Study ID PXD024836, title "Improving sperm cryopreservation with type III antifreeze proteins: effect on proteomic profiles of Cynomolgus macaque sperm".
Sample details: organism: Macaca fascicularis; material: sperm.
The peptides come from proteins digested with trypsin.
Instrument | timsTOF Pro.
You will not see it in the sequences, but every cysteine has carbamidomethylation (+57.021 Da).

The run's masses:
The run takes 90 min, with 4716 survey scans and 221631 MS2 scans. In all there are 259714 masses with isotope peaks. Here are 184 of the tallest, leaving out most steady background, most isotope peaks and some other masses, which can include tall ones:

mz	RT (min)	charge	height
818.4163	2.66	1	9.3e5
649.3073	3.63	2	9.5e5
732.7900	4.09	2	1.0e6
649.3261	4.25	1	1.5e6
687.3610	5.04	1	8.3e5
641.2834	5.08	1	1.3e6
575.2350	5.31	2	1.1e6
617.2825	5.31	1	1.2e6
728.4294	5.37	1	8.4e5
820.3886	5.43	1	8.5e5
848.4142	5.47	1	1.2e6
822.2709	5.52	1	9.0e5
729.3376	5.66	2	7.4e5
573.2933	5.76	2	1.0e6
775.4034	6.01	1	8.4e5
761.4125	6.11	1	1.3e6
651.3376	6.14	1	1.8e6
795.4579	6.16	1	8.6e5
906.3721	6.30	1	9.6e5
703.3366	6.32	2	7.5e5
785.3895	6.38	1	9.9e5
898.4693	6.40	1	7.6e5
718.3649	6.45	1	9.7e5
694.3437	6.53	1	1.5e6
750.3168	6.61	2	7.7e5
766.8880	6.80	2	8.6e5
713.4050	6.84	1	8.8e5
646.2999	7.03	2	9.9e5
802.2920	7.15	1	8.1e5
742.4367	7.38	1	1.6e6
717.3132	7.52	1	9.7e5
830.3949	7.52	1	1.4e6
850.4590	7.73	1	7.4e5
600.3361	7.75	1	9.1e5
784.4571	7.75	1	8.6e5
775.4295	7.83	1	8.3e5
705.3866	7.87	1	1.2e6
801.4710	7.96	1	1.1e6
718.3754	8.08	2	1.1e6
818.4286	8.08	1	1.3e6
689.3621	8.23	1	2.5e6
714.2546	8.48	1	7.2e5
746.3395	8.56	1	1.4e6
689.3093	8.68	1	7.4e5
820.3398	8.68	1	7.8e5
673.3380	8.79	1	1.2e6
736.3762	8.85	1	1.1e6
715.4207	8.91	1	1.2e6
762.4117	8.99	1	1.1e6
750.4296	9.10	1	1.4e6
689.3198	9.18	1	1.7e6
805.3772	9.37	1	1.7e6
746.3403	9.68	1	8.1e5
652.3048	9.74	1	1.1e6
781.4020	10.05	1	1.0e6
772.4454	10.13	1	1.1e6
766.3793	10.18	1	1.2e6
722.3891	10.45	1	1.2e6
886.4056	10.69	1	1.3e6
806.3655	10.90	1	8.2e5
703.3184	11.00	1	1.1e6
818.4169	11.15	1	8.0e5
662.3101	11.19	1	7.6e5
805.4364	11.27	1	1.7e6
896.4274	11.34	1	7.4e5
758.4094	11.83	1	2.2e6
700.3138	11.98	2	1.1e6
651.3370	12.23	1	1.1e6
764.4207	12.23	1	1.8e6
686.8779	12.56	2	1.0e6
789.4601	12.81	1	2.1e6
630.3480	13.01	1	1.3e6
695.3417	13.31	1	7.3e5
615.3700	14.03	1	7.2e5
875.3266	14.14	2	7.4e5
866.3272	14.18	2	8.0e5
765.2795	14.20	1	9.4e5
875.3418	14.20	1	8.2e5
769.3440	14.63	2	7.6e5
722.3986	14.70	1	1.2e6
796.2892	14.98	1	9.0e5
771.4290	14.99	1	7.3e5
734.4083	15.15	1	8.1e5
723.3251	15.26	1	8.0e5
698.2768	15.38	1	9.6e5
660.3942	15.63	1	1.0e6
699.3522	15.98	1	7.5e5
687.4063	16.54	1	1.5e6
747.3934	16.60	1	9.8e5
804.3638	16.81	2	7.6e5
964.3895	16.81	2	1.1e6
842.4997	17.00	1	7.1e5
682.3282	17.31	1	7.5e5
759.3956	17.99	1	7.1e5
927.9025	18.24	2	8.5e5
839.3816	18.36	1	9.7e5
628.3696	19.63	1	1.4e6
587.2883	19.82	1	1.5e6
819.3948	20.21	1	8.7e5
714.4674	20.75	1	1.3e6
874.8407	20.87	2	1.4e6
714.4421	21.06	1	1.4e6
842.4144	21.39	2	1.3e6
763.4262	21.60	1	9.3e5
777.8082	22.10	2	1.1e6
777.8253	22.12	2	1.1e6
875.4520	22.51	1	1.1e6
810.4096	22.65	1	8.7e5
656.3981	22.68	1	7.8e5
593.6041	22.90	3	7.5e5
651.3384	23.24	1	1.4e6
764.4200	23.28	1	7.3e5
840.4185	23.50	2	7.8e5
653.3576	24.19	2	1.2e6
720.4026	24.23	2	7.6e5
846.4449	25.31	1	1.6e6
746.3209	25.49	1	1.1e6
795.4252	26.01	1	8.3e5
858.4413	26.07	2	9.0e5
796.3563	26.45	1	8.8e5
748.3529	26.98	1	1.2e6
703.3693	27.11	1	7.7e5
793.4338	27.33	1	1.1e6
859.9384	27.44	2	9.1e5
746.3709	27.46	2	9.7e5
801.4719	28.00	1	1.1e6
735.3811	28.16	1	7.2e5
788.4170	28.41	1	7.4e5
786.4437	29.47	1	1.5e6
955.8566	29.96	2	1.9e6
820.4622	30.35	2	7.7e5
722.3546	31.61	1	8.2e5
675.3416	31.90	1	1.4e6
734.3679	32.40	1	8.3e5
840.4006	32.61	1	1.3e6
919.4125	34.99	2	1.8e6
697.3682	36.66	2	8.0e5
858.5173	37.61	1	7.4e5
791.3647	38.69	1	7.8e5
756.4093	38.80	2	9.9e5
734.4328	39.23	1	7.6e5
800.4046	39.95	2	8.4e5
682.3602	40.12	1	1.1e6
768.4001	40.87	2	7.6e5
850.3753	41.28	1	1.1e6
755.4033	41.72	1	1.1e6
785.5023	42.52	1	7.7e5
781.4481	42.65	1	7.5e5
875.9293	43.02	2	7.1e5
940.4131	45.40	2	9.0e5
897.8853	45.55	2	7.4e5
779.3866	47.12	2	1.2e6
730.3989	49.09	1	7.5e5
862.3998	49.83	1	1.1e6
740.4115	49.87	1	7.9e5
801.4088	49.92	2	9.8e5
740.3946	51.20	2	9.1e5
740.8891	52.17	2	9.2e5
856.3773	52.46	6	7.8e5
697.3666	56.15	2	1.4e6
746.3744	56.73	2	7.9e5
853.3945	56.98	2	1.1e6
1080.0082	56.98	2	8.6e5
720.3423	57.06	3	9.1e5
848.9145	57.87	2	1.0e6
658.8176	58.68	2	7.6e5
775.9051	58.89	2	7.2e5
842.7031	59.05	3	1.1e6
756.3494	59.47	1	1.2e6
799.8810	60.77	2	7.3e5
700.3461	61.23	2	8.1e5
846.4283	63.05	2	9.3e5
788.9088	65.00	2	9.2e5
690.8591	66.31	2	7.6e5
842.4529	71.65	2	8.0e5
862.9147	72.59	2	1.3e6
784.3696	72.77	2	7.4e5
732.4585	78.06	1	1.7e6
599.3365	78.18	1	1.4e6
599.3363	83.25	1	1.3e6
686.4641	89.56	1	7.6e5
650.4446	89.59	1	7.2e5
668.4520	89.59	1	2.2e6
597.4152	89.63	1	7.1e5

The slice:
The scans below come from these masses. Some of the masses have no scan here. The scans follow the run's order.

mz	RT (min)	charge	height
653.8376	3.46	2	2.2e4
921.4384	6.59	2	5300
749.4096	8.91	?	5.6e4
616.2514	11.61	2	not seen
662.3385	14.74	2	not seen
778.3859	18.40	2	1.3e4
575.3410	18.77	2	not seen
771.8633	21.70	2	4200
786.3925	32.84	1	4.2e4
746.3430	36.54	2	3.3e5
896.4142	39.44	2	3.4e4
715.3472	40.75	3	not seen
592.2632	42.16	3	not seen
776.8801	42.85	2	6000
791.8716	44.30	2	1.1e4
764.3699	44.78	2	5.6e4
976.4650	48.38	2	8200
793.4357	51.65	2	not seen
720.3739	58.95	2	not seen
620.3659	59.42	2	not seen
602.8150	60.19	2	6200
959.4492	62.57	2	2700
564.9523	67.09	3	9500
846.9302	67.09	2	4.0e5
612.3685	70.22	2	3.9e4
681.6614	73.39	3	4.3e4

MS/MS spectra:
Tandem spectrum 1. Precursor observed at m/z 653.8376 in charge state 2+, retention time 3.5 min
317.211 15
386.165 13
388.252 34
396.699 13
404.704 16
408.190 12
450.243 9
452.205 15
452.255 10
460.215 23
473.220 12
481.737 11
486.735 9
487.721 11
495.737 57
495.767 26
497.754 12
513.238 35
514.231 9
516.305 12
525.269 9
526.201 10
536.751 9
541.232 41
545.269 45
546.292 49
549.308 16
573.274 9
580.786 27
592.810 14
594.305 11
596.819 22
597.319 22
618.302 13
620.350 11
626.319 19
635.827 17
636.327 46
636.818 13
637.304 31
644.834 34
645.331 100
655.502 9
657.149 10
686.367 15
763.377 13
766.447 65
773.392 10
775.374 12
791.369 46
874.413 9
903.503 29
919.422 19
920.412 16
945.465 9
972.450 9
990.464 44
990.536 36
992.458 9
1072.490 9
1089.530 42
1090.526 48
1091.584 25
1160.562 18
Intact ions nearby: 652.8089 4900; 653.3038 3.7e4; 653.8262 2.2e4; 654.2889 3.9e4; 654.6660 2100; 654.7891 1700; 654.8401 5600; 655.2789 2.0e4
Explained peaks: y3 317.211, y4 388.252, y5 516.305, y7 766.447, y8 903.503, y8++ 452.255, y9 990.536, y9++ 495.767, y10 1091.584, y10++ 546.292, y11++ 596.819, b5 541.232, b7 791.369, b8 919.422, b8++ 460.215, b9 990.464, b9++ 495.737, b10 1089.530, b10++ 545.269, b11 1160.562, b11++ 580.786, b4-H2O 386.165, b9-H2O 972.450, b9-H2O++ 486.735, b10-NH3 1072.490, b10-NH3++ 536.751, a5 513.238, a7 763.377, precursor-H2O++ 644.834, precursor-NH3++ 645.331, internal LHQA 450.243, y11++ iso1 597.319, b10 iso1 1090.526
Best match: NTTSHLHQAVAK
ID confidence: confident

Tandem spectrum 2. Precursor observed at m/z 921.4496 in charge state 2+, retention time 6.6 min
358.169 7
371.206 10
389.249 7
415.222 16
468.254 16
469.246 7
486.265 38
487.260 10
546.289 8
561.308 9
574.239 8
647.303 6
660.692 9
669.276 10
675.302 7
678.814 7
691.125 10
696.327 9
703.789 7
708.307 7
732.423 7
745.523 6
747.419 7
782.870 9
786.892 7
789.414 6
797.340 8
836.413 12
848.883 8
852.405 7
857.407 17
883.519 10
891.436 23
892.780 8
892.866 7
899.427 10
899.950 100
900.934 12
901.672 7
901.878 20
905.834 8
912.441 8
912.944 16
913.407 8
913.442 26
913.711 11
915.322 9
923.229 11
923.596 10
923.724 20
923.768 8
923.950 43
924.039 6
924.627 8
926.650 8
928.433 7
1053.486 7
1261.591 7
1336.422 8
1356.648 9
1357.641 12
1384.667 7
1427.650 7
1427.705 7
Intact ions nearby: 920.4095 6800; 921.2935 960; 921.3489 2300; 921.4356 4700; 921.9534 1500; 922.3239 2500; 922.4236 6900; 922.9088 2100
Explained peaks: y4 546.289, y7 789.414, y12 1356.648, y12++ 678.814, y13 1427.705, y16++ 857.407, b4 415.222, b5 486.265, b10 1053.486, y16-NH3++ 848.883, b5-H2O 468.254, b5-NH3 469.246, b15-NH3++ 782.870, precursor-H2O++ 912.441, precursor-NH3++ 912.944, internal TGQA 358.169, precursor-NH3++ iso1 913.442, y12 iso1 1357.641
Best match: KTGQAPGYSYTAANK[+43.0058]NK
ID confidence: unlikely
Alternatives: KTGQAPGYSYTAANKNK[+43.0058] - unlikely

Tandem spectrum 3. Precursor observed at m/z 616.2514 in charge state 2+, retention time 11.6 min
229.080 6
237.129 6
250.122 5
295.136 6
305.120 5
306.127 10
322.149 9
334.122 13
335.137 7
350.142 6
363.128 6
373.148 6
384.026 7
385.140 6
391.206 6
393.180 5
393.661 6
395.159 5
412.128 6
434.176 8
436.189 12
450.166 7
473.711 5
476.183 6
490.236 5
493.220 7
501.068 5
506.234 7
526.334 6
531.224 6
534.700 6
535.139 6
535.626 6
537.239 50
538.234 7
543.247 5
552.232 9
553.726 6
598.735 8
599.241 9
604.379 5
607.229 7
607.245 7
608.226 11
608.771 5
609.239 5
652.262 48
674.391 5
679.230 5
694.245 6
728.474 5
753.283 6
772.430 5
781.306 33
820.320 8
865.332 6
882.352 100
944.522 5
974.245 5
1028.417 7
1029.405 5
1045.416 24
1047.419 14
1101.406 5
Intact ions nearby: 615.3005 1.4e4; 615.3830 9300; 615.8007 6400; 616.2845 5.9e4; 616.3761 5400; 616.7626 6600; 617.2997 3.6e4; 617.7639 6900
Explained peaks: y3 436.189, y4 537.239, y5 652.262, y6 781.306, y7 882.352, y8 1045.416, y7-NH3 865.332, a2 322.149, precursor-H2O++ 607.245, internal TCT 363.128
Best match: WYTEDTCTR
ID confidence: confident

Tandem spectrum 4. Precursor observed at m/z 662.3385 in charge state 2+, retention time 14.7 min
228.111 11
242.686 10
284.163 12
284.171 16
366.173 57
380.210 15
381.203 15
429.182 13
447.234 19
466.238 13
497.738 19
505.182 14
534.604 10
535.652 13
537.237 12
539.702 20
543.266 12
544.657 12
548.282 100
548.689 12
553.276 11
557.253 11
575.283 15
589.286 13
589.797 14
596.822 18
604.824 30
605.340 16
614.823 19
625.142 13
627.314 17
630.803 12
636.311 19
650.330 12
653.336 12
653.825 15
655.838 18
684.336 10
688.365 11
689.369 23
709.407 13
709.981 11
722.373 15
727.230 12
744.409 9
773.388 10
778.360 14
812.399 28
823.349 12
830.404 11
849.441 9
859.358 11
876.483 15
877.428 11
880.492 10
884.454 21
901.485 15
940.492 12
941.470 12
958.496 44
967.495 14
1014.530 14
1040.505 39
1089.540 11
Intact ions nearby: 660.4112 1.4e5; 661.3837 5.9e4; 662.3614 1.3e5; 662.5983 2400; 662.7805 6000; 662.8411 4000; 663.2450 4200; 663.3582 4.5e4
Explained peaks: y2 284.171, y3 447.234, y4 575.283, y5 688.365, y7 901.485, y8 958.496, y9++ 548.282, y10++ 604.824, b3 366.173, b5 537.237, b6 636.311, b8 877.428, b9 1040.505, b10++ 589.286, y7-NH3 884.454, y8-NH3 941.470, precursor-H2O++ 653.336, precursor-NH3++ 653.825, internal QYH 429.182
Best match: DIHGNVLQYHK
ID confidence: confident

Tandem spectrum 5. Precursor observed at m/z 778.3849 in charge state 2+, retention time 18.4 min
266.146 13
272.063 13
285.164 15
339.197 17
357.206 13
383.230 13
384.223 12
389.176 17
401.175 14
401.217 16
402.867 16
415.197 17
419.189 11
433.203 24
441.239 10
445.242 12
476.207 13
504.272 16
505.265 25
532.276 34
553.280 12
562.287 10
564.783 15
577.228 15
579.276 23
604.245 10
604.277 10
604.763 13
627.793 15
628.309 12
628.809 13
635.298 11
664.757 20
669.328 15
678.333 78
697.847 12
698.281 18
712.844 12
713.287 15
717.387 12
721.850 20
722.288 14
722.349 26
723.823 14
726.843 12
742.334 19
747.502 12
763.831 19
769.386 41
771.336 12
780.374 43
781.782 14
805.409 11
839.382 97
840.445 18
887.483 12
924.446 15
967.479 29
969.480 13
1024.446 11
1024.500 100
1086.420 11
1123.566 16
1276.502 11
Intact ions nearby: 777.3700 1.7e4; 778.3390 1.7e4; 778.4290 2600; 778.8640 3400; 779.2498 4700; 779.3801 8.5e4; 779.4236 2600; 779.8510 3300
Explained peaks: y5 579.276, y6 742.334, y7 839.382, y8 967.479, y9 1024.500, y10 1123.566, y10++ 562.287, y12++ 678.333, y13++ 721.850, b4 433.203, b5 532.276, b7 717.387, y10-H2O++ 553.280, y12-H2O++ 669.328, y13-H2O++ 712.844, b4-H2O 415.197, precursor-H2O++ 769.386, internal STMV 419.189, y13++ iso1 722.349
Best match: ISTMVGKPYMETAK
ID confidence: confident

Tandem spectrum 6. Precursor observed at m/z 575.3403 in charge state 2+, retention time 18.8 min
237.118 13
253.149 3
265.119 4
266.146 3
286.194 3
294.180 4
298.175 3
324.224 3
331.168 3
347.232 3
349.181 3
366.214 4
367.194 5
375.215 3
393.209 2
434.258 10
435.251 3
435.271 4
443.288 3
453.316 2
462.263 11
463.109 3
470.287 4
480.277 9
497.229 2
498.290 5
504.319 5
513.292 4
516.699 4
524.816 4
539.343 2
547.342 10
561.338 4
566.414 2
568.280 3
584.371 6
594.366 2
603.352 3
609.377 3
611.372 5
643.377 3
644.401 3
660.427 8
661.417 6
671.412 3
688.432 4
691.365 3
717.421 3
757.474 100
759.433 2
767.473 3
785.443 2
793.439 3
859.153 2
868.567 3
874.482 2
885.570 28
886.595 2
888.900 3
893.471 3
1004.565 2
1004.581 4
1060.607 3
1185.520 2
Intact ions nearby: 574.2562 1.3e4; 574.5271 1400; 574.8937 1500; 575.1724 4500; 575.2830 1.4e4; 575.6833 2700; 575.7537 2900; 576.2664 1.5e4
Explained peaks: y3 347.232, y4 434.258, y5 547.342, y6 660.427, y7 757.474, y8 885.570, y8++ 443.288, y9++ 524.816, b2 265.119, b3 393.209, b5 603.352, y8-NH3 868.567, b7-H2O 785.443, a2 237.118, internal PLL 324.224, internal PLLSS 498.290, internal PLLSSI 611.372
Best match: TYKPLLSSIK
ID confidence: confident

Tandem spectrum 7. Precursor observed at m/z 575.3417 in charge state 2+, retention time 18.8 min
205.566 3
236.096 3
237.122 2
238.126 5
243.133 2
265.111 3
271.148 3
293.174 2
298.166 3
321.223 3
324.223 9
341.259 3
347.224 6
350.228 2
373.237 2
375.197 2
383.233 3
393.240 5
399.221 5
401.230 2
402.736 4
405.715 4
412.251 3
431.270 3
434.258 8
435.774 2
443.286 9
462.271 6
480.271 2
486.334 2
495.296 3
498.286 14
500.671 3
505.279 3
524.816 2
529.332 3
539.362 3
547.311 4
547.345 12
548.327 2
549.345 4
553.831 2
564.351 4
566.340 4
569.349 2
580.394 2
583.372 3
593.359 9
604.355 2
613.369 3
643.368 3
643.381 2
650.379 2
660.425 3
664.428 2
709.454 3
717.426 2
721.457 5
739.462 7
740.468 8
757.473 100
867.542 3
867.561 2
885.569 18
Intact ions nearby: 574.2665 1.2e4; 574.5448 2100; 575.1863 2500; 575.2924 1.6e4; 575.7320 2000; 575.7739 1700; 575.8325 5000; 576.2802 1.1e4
Same precursor as scan 6 and at about the same time. The peaks in common include that scan's y3, y4, y5, y6, y7, y8, y8++ and y9++.
Explained peaks: y3 347.224, y4 434.258, y5 547.345, y6 660.425, y7 757.473, y8 885.569, y8++ 443.286, y9++ 524.816, b2 265.111, y5-H2O 529.332, y7-H2O 739.462, y8-H2O 867.561, b3-H2O 375.197, b5-H2O++ 293.174, a2 237.122, precursor-H2O++ 566.340, internal PLL 324.223, internal PLLSS 498.286
Best match: TYKPLLSSIK
ID confidence: confident

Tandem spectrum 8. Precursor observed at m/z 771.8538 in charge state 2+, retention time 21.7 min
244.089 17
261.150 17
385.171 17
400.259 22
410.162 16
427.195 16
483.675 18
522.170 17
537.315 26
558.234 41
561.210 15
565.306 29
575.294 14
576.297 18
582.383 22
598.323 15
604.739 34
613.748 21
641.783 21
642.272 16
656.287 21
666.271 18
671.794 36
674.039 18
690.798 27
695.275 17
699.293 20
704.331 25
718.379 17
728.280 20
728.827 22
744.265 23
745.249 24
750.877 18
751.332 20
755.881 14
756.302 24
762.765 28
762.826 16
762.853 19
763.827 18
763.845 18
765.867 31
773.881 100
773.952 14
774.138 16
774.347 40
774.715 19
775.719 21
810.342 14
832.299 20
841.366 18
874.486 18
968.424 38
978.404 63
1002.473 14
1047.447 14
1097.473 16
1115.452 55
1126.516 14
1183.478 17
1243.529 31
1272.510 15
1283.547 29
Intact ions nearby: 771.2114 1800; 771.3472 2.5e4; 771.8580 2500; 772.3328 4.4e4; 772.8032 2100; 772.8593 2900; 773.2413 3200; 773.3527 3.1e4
Explained peaks: y2 261.150, y4 575.294, y5 704.331, y7 978.404, y8 1115.452, y8++ 558.234, y9 1243.529, y10++ 671.794, b5 565.306, b8 968.424, b10++ 641.783, y8-H2O 1097.473, y9-NH3++ 613.748, a5 537.315, precursor-H2O++ 762.853
Best match: SLVQHCNEWQNK
ID confidence: confident

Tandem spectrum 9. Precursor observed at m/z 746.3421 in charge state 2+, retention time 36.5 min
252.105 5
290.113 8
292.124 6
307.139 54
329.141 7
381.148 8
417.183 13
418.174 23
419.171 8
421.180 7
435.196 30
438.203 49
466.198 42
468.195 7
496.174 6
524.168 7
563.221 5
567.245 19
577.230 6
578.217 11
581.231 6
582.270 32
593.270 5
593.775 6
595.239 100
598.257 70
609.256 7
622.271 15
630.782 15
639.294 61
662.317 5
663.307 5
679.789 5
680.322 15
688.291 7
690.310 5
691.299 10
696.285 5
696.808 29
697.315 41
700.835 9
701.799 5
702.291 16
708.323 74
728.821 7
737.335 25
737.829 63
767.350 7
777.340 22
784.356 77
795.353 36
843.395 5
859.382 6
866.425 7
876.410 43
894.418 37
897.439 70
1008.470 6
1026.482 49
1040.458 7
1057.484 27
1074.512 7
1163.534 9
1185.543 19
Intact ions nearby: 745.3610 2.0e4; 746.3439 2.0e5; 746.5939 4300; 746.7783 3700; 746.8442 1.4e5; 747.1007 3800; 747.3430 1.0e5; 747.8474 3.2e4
Explained peaks: y2 307.139, y3 435.196, y4 598.257, y6 784.356, y7 897.439, y8 1026.482, y9 1163.534, y9++ 582.270, y10++ 639.294, y11++ 696.808, b3 329.141, b4 466.198, b5 595.239, b6 708.323, b7 795.353, b8 894.418, b9 1057.484, b10 1185.543, b10++ 593.270, y2-NH3 290.113, y3-H2O 417.183, y3-NH3 418.174, y4-NH3 581.231, y8-H2O 1008.470, y10-NH3++ 630.782, y11-NH3++ 688.291, b5-H2O 577.230, b5-NH3 578.217, b6-H2O 690.310, b6-NH3 691.299, b7-H2O 777.340, b8-H2O 876.410, b9-NH3 1040.458, a4 438.203, a5 567.245, a6 680.322, a8 866.425, precursor-H2O++ 737.335, precursor-NH3++ 737.829, internal NH 252.105, internal YQ 292.124, internal NHE 381.148, internal DNHE 496.174, b10++ iso1 593.775, y11++ iso1 697.315
Best match: VDNHEISVYQCK
ID confidence: confident

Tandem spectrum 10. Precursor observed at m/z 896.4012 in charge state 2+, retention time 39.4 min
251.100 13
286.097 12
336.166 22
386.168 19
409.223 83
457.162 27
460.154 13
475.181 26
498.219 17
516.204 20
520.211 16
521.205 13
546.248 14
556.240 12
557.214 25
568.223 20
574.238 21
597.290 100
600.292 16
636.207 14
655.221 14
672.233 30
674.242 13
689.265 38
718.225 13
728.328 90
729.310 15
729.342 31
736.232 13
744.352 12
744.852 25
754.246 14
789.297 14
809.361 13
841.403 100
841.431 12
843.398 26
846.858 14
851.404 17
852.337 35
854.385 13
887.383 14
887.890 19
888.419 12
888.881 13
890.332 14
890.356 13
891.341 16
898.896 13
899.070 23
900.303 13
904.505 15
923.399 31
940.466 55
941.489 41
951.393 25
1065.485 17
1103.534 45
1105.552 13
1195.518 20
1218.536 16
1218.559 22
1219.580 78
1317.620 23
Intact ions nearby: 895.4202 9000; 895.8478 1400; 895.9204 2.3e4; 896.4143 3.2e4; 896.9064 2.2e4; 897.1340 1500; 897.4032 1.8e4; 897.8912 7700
Explained peaks: y3 409.223, y5 597.290, y6 728.328, y7 841.431, y8 940.466, y9 1103.534, y10 1218.559, y11 1317.620, y13++ 744.852, b5 475.181, b6 574.238, b7 689.265, b8 852.337, b9 951.393, b11 1195.518, b15++ 809.361, b3-H2O 286.097, b5-H2O 457.162, b6-H2O 556.240, b6-NH3 557.214, b7-NH3 672.233, a6 546.248, a9 923.399, precursor-H2O++ 887.383, precursor-NH3++ 887.890
Best match: SSENGVDYVIMGMPHR
ID confidence: confident

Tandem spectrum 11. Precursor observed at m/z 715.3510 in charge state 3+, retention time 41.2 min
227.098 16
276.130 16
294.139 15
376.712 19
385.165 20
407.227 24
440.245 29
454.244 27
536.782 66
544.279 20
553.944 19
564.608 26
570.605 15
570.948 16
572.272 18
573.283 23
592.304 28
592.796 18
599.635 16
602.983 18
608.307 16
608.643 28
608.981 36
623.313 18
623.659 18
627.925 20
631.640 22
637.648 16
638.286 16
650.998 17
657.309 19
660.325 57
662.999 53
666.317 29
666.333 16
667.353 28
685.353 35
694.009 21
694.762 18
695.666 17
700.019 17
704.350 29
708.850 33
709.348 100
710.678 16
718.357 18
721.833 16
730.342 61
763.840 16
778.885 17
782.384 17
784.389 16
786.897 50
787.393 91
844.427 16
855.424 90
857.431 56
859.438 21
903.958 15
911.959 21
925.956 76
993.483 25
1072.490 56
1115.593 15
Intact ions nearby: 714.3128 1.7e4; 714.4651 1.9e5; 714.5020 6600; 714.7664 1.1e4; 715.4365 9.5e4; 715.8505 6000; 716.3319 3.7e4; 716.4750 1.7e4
Explained peaks: y2 294.139, y8++ 536.782, y11++ 666.333, y12++ 730.342, y13++ 786.897, y14++ 855.424, y15++ 911.959, y15+++ 608.307, y16++ 993.483, b5 572.272, b6 685.353, b10 1072.490, b15++ 857.431, b16++ 925.956, y2-H2O 276.130, y11-H2O++ 657.309, y12-NH3++ 721.833, b6-H2O 667.353, a5 544.279, precursor-H2O+++ 709.348, y15+++ iso1 608.643, y15+++ iso2 608.981, y13++ iso1 787.393
Best match: ASYIHLQGSDLRPQFHQF
ID confidence: probable

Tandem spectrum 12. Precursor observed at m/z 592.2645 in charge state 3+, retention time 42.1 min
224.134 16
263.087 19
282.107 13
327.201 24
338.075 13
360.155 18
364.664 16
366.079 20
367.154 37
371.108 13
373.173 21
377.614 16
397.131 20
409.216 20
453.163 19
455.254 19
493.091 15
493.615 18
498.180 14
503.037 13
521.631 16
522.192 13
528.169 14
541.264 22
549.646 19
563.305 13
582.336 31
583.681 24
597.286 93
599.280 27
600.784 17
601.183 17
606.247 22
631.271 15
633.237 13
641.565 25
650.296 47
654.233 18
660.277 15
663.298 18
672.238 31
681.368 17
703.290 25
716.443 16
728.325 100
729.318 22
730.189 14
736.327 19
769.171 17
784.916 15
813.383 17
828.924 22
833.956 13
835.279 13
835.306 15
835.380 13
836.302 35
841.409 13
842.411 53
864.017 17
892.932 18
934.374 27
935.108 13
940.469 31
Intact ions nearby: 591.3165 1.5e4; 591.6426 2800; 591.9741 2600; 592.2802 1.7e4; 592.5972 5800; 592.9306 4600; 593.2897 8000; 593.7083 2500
Explained peaks: y5 597.286, y6 728.325, y6++ 364.664, y7 841.409, y8 940.469, y13++ 736.327, b7 672.238, b8 835.306, b9 934.374, y10-H2O++ 600.784, y15-H2O++ 835.380, b7-H2O 654.233
Best match: SSEN[-17.0265]GVDYVIMGMPHR
ID confidence: unlikely

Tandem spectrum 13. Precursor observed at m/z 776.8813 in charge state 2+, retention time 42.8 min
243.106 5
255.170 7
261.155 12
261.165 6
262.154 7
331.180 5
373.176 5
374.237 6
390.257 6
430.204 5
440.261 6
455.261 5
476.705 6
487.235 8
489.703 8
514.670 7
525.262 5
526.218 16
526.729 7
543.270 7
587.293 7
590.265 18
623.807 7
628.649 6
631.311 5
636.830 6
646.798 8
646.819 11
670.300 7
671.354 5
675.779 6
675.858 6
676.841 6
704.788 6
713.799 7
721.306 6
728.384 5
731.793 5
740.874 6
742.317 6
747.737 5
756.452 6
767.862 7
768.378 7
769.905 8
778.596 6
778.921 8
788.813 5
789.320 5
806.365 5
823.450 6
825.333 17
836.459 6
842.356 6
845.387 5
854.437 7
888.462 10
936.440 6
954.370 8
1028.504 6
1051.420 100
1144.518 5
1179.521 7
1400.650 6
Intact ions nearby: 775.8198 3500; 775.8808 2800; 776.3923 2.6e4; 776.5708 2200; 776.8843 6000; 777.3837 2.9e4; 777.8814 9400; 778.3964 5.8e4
Explained peaks: y6 825.333, y7 954.370, y8 1051.420, y8++ 526.218, y9 1179.521, y9++ 590.265, y10++ 646.819, b2 261.155, b3 374.237, precursor-H2O++ 767.862, precursor-NH3++ 768.378
Best match: LFLKPEDEDYQR
ID confidence: likely

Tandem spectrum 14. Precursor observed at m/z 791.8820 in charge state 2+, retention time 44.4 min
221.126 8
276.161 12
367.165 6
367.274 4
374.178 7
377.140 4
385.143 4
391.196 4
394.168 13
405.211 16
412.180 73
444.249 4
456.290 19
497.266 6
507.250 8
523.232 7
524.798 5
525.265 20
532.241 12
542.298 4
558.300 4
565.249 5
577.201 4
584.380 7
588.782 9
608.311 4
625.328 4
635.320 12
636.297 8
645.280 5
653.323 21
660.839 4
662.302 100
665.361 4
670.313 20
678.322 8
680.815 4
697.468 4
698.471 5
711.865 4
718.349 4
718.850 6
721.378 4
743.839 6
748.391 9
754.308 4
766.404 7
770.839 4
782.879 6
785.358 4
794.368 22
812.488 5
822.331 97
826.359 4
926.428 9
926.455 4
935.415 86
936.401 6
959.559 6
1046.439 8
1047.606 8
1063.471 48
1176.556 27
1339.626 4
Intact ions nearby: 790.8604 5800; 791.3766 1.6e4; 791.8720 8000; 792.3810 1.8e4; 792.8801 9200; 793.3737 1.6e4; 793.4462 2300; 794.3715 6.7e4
Explained peaks: y4 456.290, y5 584.380, y6 697.468, y7 812.488, y8 959.559, y12++ 718.349, b3 377.140, precursor-H2O++ 782.879, y12++ iso1 718.850
Best match: FNDCSFDLKPLAR
ID confidence: probable

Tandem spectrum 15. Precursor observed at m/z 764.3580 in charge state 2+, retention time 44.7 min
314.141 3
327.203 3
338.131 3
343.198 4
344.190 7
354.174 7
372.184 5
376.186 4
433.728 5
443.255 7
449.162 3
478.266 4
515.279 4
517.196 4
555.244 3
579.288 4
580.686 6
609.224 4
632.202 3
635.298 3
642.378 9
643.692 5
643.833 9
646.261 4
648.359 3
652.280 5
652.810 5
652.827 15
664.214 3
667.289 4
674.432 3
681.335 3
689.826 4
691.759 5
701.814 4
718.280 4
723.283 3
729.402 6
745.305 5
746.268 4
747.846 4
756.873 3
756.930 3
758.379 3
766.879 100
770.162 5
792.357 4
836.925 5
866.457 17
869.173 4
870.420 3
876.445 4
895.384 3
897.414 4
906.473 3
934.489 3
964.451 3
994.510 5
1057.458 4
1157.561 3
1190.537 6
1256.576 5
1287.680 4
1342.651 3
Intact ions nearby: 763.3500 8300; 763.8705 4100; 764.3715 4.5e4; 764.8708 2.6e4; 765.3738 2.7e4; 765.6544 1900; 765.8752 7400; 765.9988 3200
Explained peaks: y4 478.266, y9 1057.458, y12 1342.651, b4 372.184, b4-H2O 354.174, a4 344.190
Best match: ANSVVSDM[+15.9949]MVSIMK
ID confidence: unlikely
Alternatives: ANSVVSDMM[+15.9949]VSIMK - unlikely

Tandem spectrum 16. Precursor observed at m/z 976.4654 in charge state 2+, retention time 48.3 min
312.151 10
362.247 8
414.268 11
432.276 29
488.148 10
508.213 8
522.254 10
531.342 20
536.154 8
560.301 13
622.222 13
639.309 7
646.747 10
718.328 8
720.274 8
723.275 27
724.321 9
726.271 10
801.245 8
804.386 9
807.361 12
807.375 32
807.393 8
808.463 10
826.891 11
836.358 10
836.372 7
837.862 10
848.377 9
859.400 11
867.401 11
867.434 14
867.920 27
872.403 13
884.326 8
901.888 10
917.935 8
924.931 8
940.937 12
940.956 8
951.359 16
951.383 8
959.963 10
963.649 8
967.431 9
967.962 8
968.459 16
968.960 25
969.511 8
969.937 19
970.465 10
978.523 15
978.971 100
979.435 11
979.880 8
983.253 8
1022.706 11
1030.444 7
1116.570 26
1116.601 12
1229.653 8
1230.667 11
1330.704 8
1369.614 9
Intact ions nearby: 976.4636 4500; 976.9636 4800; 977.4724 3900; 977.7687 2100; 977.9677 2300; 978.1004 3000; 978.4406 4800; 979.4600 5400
Explained peaks: y4 432.276, y5 531.342, y10 1116.601, y11 1229.653, y12 1330.704, y15++ 867.434, y16++ 940.956, b5 622.222, b6 723.275, b7 836.358, b8 951.383, y4-H2O 414.268, precursor-NH3++ 967.962, precursor-NH3++ iso1 968.459, precursor-NH3++ iso2 968.960, y11 iso1 1230.667
Best match: AFQCDTLDNNEIVATIK
ID confidence: confident

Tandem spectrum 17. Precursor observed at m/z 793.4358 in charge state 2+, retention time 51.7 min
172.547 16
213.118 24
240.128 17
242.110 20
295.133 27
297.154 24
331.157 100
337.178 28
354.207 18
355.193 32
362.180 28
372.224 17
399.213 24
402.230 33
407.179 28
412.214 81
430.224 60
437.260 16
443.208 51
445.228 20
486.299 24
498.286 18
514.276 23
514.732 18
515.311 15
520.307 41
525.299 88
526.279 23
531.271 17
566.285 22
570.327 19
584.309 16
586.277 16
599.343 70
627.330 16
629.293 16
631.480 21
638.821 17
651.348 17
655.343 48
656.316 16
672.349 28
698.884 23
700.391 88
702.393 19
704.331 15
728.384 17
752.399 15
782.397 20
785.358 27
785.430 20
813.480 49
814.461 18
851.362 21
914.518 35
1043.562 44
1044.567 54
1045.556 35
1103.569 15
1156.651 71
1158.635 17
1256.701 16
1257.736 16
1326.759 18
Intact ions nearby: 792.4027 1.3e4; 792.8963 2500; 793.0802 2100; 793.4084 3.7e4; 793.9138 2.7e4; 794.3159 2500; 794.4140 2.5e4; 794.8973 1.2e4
Explained peaks: nothing assigned
Best match: unassigned

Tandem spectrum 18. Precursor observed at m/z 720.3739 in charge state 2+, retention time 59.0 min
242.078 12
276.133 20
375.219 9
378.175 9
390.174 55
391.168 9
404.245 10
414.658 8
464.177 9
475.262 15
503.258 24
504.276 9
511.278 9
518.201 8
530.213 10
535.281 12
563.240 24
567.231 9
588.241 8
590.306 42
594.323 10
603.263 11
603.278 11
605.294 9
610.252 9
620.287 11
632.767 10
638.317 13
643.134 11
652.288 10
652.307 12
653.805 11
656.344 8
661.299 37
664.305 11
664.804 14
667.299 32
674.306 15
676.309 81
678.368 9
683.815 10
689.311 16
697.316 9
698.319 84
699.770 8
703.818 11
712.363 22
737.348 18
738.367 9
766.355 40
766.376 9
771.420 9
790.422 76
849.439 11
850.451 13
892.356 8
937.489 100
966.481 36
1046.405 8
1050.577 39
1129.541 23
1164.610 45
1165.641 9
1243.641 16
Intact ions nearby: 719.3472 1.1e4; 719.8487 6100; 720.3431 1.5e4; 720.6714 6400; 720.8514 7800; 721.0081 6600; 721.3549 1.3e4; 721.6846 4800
Explained peaks: y3 375.219, y5 590.306, y7 790.422, y9 1050.577, y10 1164.610, b2 276.133, b3 390.174, b4 503.258, b6 737.348, b7 850.451, b8 937.489, y11-NH3++ 638.317, a4 475.262
Best match: FQNLFSLSQLDK
ID confidence: confident

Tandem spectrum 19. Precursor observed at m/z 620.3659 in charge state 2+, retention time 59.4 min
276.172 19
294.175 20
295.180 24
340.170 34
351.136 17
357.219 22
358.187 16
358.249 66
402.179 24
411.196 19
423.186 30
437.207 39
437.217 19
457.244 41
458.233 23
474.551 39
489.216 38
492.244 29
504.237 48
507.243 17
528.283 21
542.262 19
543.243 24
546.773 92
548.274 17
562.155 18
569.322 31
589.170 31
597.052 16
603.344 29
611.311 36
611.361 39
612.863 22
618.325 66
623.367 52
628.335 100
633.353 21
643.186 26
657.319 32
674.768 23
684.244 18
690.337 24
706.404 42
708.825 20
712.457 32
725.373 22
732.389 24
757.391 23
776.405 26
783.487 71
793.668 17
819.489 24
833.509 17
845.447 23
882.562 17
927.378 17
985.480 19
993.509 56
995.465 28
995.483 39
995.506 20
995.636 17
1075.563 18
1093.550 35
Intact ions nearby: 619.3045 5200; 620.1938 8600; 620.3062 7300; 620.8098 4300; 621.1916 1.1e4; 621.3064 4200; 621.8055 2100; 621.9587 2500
Explained peaks: y6 712.457, y7 783.487, y8 882.562, y9 995.636, b4 457.244, b5 528.283, b6 657.319, b3-H2O 340.170, b7-CH4SO 706.404, b8-CH4SO 819.489, precursor-H2O++ 611.361
Best match: M[+15.9949]PIVAELIPLK
ID confidence: confident

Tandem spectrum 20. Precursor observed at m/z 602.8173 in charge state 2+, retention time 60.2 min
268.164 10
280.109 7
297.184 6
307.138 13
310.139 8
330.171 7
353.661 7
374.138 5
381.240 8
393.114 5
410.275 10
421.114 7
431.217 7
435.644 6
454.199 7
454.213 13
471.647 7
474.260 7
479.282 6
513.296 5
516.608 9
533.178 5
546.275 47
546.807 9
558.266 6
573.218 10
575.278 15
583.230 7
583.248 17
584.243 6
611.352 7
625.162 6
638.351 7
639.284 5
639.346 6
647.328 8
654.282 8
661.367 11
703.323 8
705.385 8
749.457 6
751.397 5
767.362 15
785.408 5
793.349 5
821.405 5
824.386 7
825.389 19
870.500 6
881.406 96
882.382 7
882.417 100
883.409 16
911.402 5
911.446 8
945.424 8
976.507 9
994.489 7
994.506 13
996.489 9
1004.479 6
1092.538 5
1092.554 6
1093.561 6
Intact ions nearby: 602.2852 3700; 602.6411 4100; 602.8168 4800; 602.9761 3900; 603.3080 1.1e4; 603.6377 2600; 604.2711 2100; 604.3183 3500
Explained peaks: y2 307.138, y3 454.213, y4 583.248, y5 654.282, y6 767.362, y7 824.386, y8 881.406, y9 994.489, y10++ 546.275, b4 381.240, internal PIG 268.164, y8 iso1 882.417
Best match: LPIGGLAEFCK
ID confidence: confident

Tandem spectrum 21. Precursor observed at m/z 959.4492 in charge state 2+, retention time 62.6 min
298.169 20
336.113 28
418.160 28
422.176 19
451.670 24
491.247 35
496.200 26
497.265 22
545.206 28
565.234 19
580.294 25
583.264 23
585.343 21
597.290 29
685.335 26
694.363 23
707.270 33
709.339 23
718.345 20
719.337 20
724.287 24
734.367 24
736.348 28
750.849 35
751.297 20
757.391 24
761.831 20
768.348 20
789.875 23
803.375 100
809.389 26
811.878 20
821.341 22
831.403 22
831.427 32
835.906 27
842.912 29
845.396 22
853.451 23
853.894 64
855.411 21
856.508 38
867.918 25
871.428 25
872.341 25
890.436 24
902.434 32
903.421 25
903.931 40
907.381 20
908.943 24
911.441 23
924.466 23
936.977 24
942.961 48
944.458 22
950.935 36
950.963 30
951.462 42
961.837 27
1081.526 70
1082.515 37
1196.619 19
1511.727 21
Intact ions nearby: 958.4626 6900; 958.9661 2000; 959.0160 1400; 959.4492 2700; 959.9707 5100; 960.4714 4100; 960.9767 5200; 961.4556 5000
Explained peaks: y6 718.345, y7 831.427, y9 1081.526, y15++ 902.434, y13-NH3 1511.727, b6-NH3 707.270, b8-NH3 907.381, precursor-NH3++ 950.935
Best match: NFQGNYISYIDGNVWK
ID confidence: possible
Alternatives: NFQGNYISYLDGNVWK - unlikely

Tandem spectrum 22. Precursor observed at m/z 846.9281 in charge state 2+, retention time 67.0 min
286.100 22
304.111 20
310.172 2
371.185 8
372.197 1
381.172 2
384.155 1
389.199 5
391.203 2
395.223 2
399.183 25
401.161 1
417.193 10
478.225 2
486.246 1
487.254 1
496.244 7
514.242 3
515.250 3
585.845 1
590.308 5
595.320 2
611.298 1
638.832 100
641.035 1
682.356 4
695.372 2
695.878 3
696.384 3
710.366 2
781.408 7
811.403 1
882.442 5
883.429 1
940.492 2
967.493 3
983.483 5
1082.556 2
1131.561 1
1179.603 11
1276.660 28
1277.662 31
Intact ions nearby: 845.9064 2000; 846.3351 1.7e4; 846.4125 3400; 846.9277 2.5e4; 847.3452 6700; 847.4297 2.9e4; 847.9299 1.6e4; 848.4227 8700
Explained peaks: y2 310.172, y3 496.244, y4 595.320, y6 882.442, y7 983.483, y8 1082.556, y9 1179.603, y9++ 590.308, y10 1276.660, y10++ 638.832, y11++ 695.372, b3 304.111, b4 417.193, b5 514.242, b6 611.298, b7 710.366, b8 811.403, b3-H2O 286.100, b4-H2O 399.183, a4 389.199, internal SLPP 395.223, y11++ iso1 695.878, y11++ iso2 696.384, y10 iso1 1277.662
Best match: SESLPPVTTWVWYK
ID confidence: confident

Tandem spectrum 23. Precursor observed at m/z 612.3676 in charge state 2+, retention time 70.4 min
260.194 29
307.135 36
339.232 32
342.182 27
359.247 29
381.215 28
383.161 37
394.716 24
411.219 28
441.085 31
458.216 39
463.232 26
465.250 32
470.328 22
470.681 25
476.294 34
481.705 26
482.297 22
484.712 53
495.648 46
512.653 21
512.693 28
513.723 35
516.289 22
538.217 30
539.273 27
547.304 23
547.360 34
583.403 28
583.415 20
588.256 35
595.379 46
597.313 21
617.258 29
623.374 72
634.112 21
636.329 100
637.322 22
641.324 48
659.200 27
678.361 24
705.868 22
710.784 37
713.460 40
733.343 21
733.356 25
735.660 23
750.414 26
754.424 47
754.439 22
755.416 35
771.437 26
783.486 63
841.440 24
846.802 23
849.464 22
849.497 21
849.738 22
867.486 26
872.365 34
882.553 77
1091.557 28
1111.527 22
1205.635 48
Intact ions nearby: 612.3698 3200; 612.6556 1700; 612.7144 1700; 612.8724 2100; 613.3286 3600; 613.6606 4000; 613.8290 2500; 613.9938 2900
Relative to scan 19, the neutral mass is about 16.00 Da lighter. Recurring here: scan 19's y7 and y8. Moved by the same mass: scan 19's b6 to 641.324.
Explained peaks: y2 260.194, y4 470.328, y5 583.415, y7 783.486, y8 882.553, b3 342.182, b6 641.324, b7 754.424, b8 867.486, b8-H2O 849.497
Best match: MPIVAELIPLK
ID confidence: confident

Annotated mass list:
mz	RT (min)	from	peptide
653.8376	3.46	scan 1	NTTSHLHQAVAK
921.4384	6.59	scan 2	KTGQAPGYSYTAANK[+43.0058]NK (only a guess)
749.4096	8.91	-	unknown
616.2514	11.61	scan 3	WYTEDTCTR
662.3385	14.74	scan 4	DIHGNVLQYHK
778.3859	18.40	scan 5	ISTMVGKPYMETAK
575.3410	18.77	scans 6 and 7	TYKPLLSSIK
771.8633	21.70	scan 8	SLVQHCNEWQNK
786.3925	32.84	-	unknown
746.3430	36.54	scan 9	VDNHEISVYQCK
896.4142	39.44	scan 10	SSENGVDYVIMGMPHR
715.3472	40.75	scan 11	ASYIHLQGSDLRPQFHQF
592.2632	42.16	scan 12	SSEN[-17.0265]GVDYVIMGMPHR (only a guess)
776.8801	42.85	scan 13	LFLKPEDEDYQR (uncertain)
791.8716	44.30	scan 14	FNDCSFDLKPLAR
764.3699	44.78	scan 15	ANSVVSDM[+15.9949]MVSIMK (only a guess)
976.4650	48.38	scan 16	AFQCDTLDNNEIVATIK
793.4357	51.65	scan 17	unknown
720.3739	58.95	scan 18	FQNLFSLSQLDK
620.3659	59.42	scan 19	M[+15.9949]PIVAELIPLK
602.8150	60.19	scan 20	LPIGGLAEFCK
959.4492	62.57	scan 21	NFQGNYISYIDGNVWK (uncertain)
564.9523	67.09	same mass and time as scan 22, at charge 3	SESLPPVTTWVWYK
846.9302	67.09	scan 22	SESLPPVTTWVWYK
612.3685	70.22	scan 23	MPIVAELIPLK
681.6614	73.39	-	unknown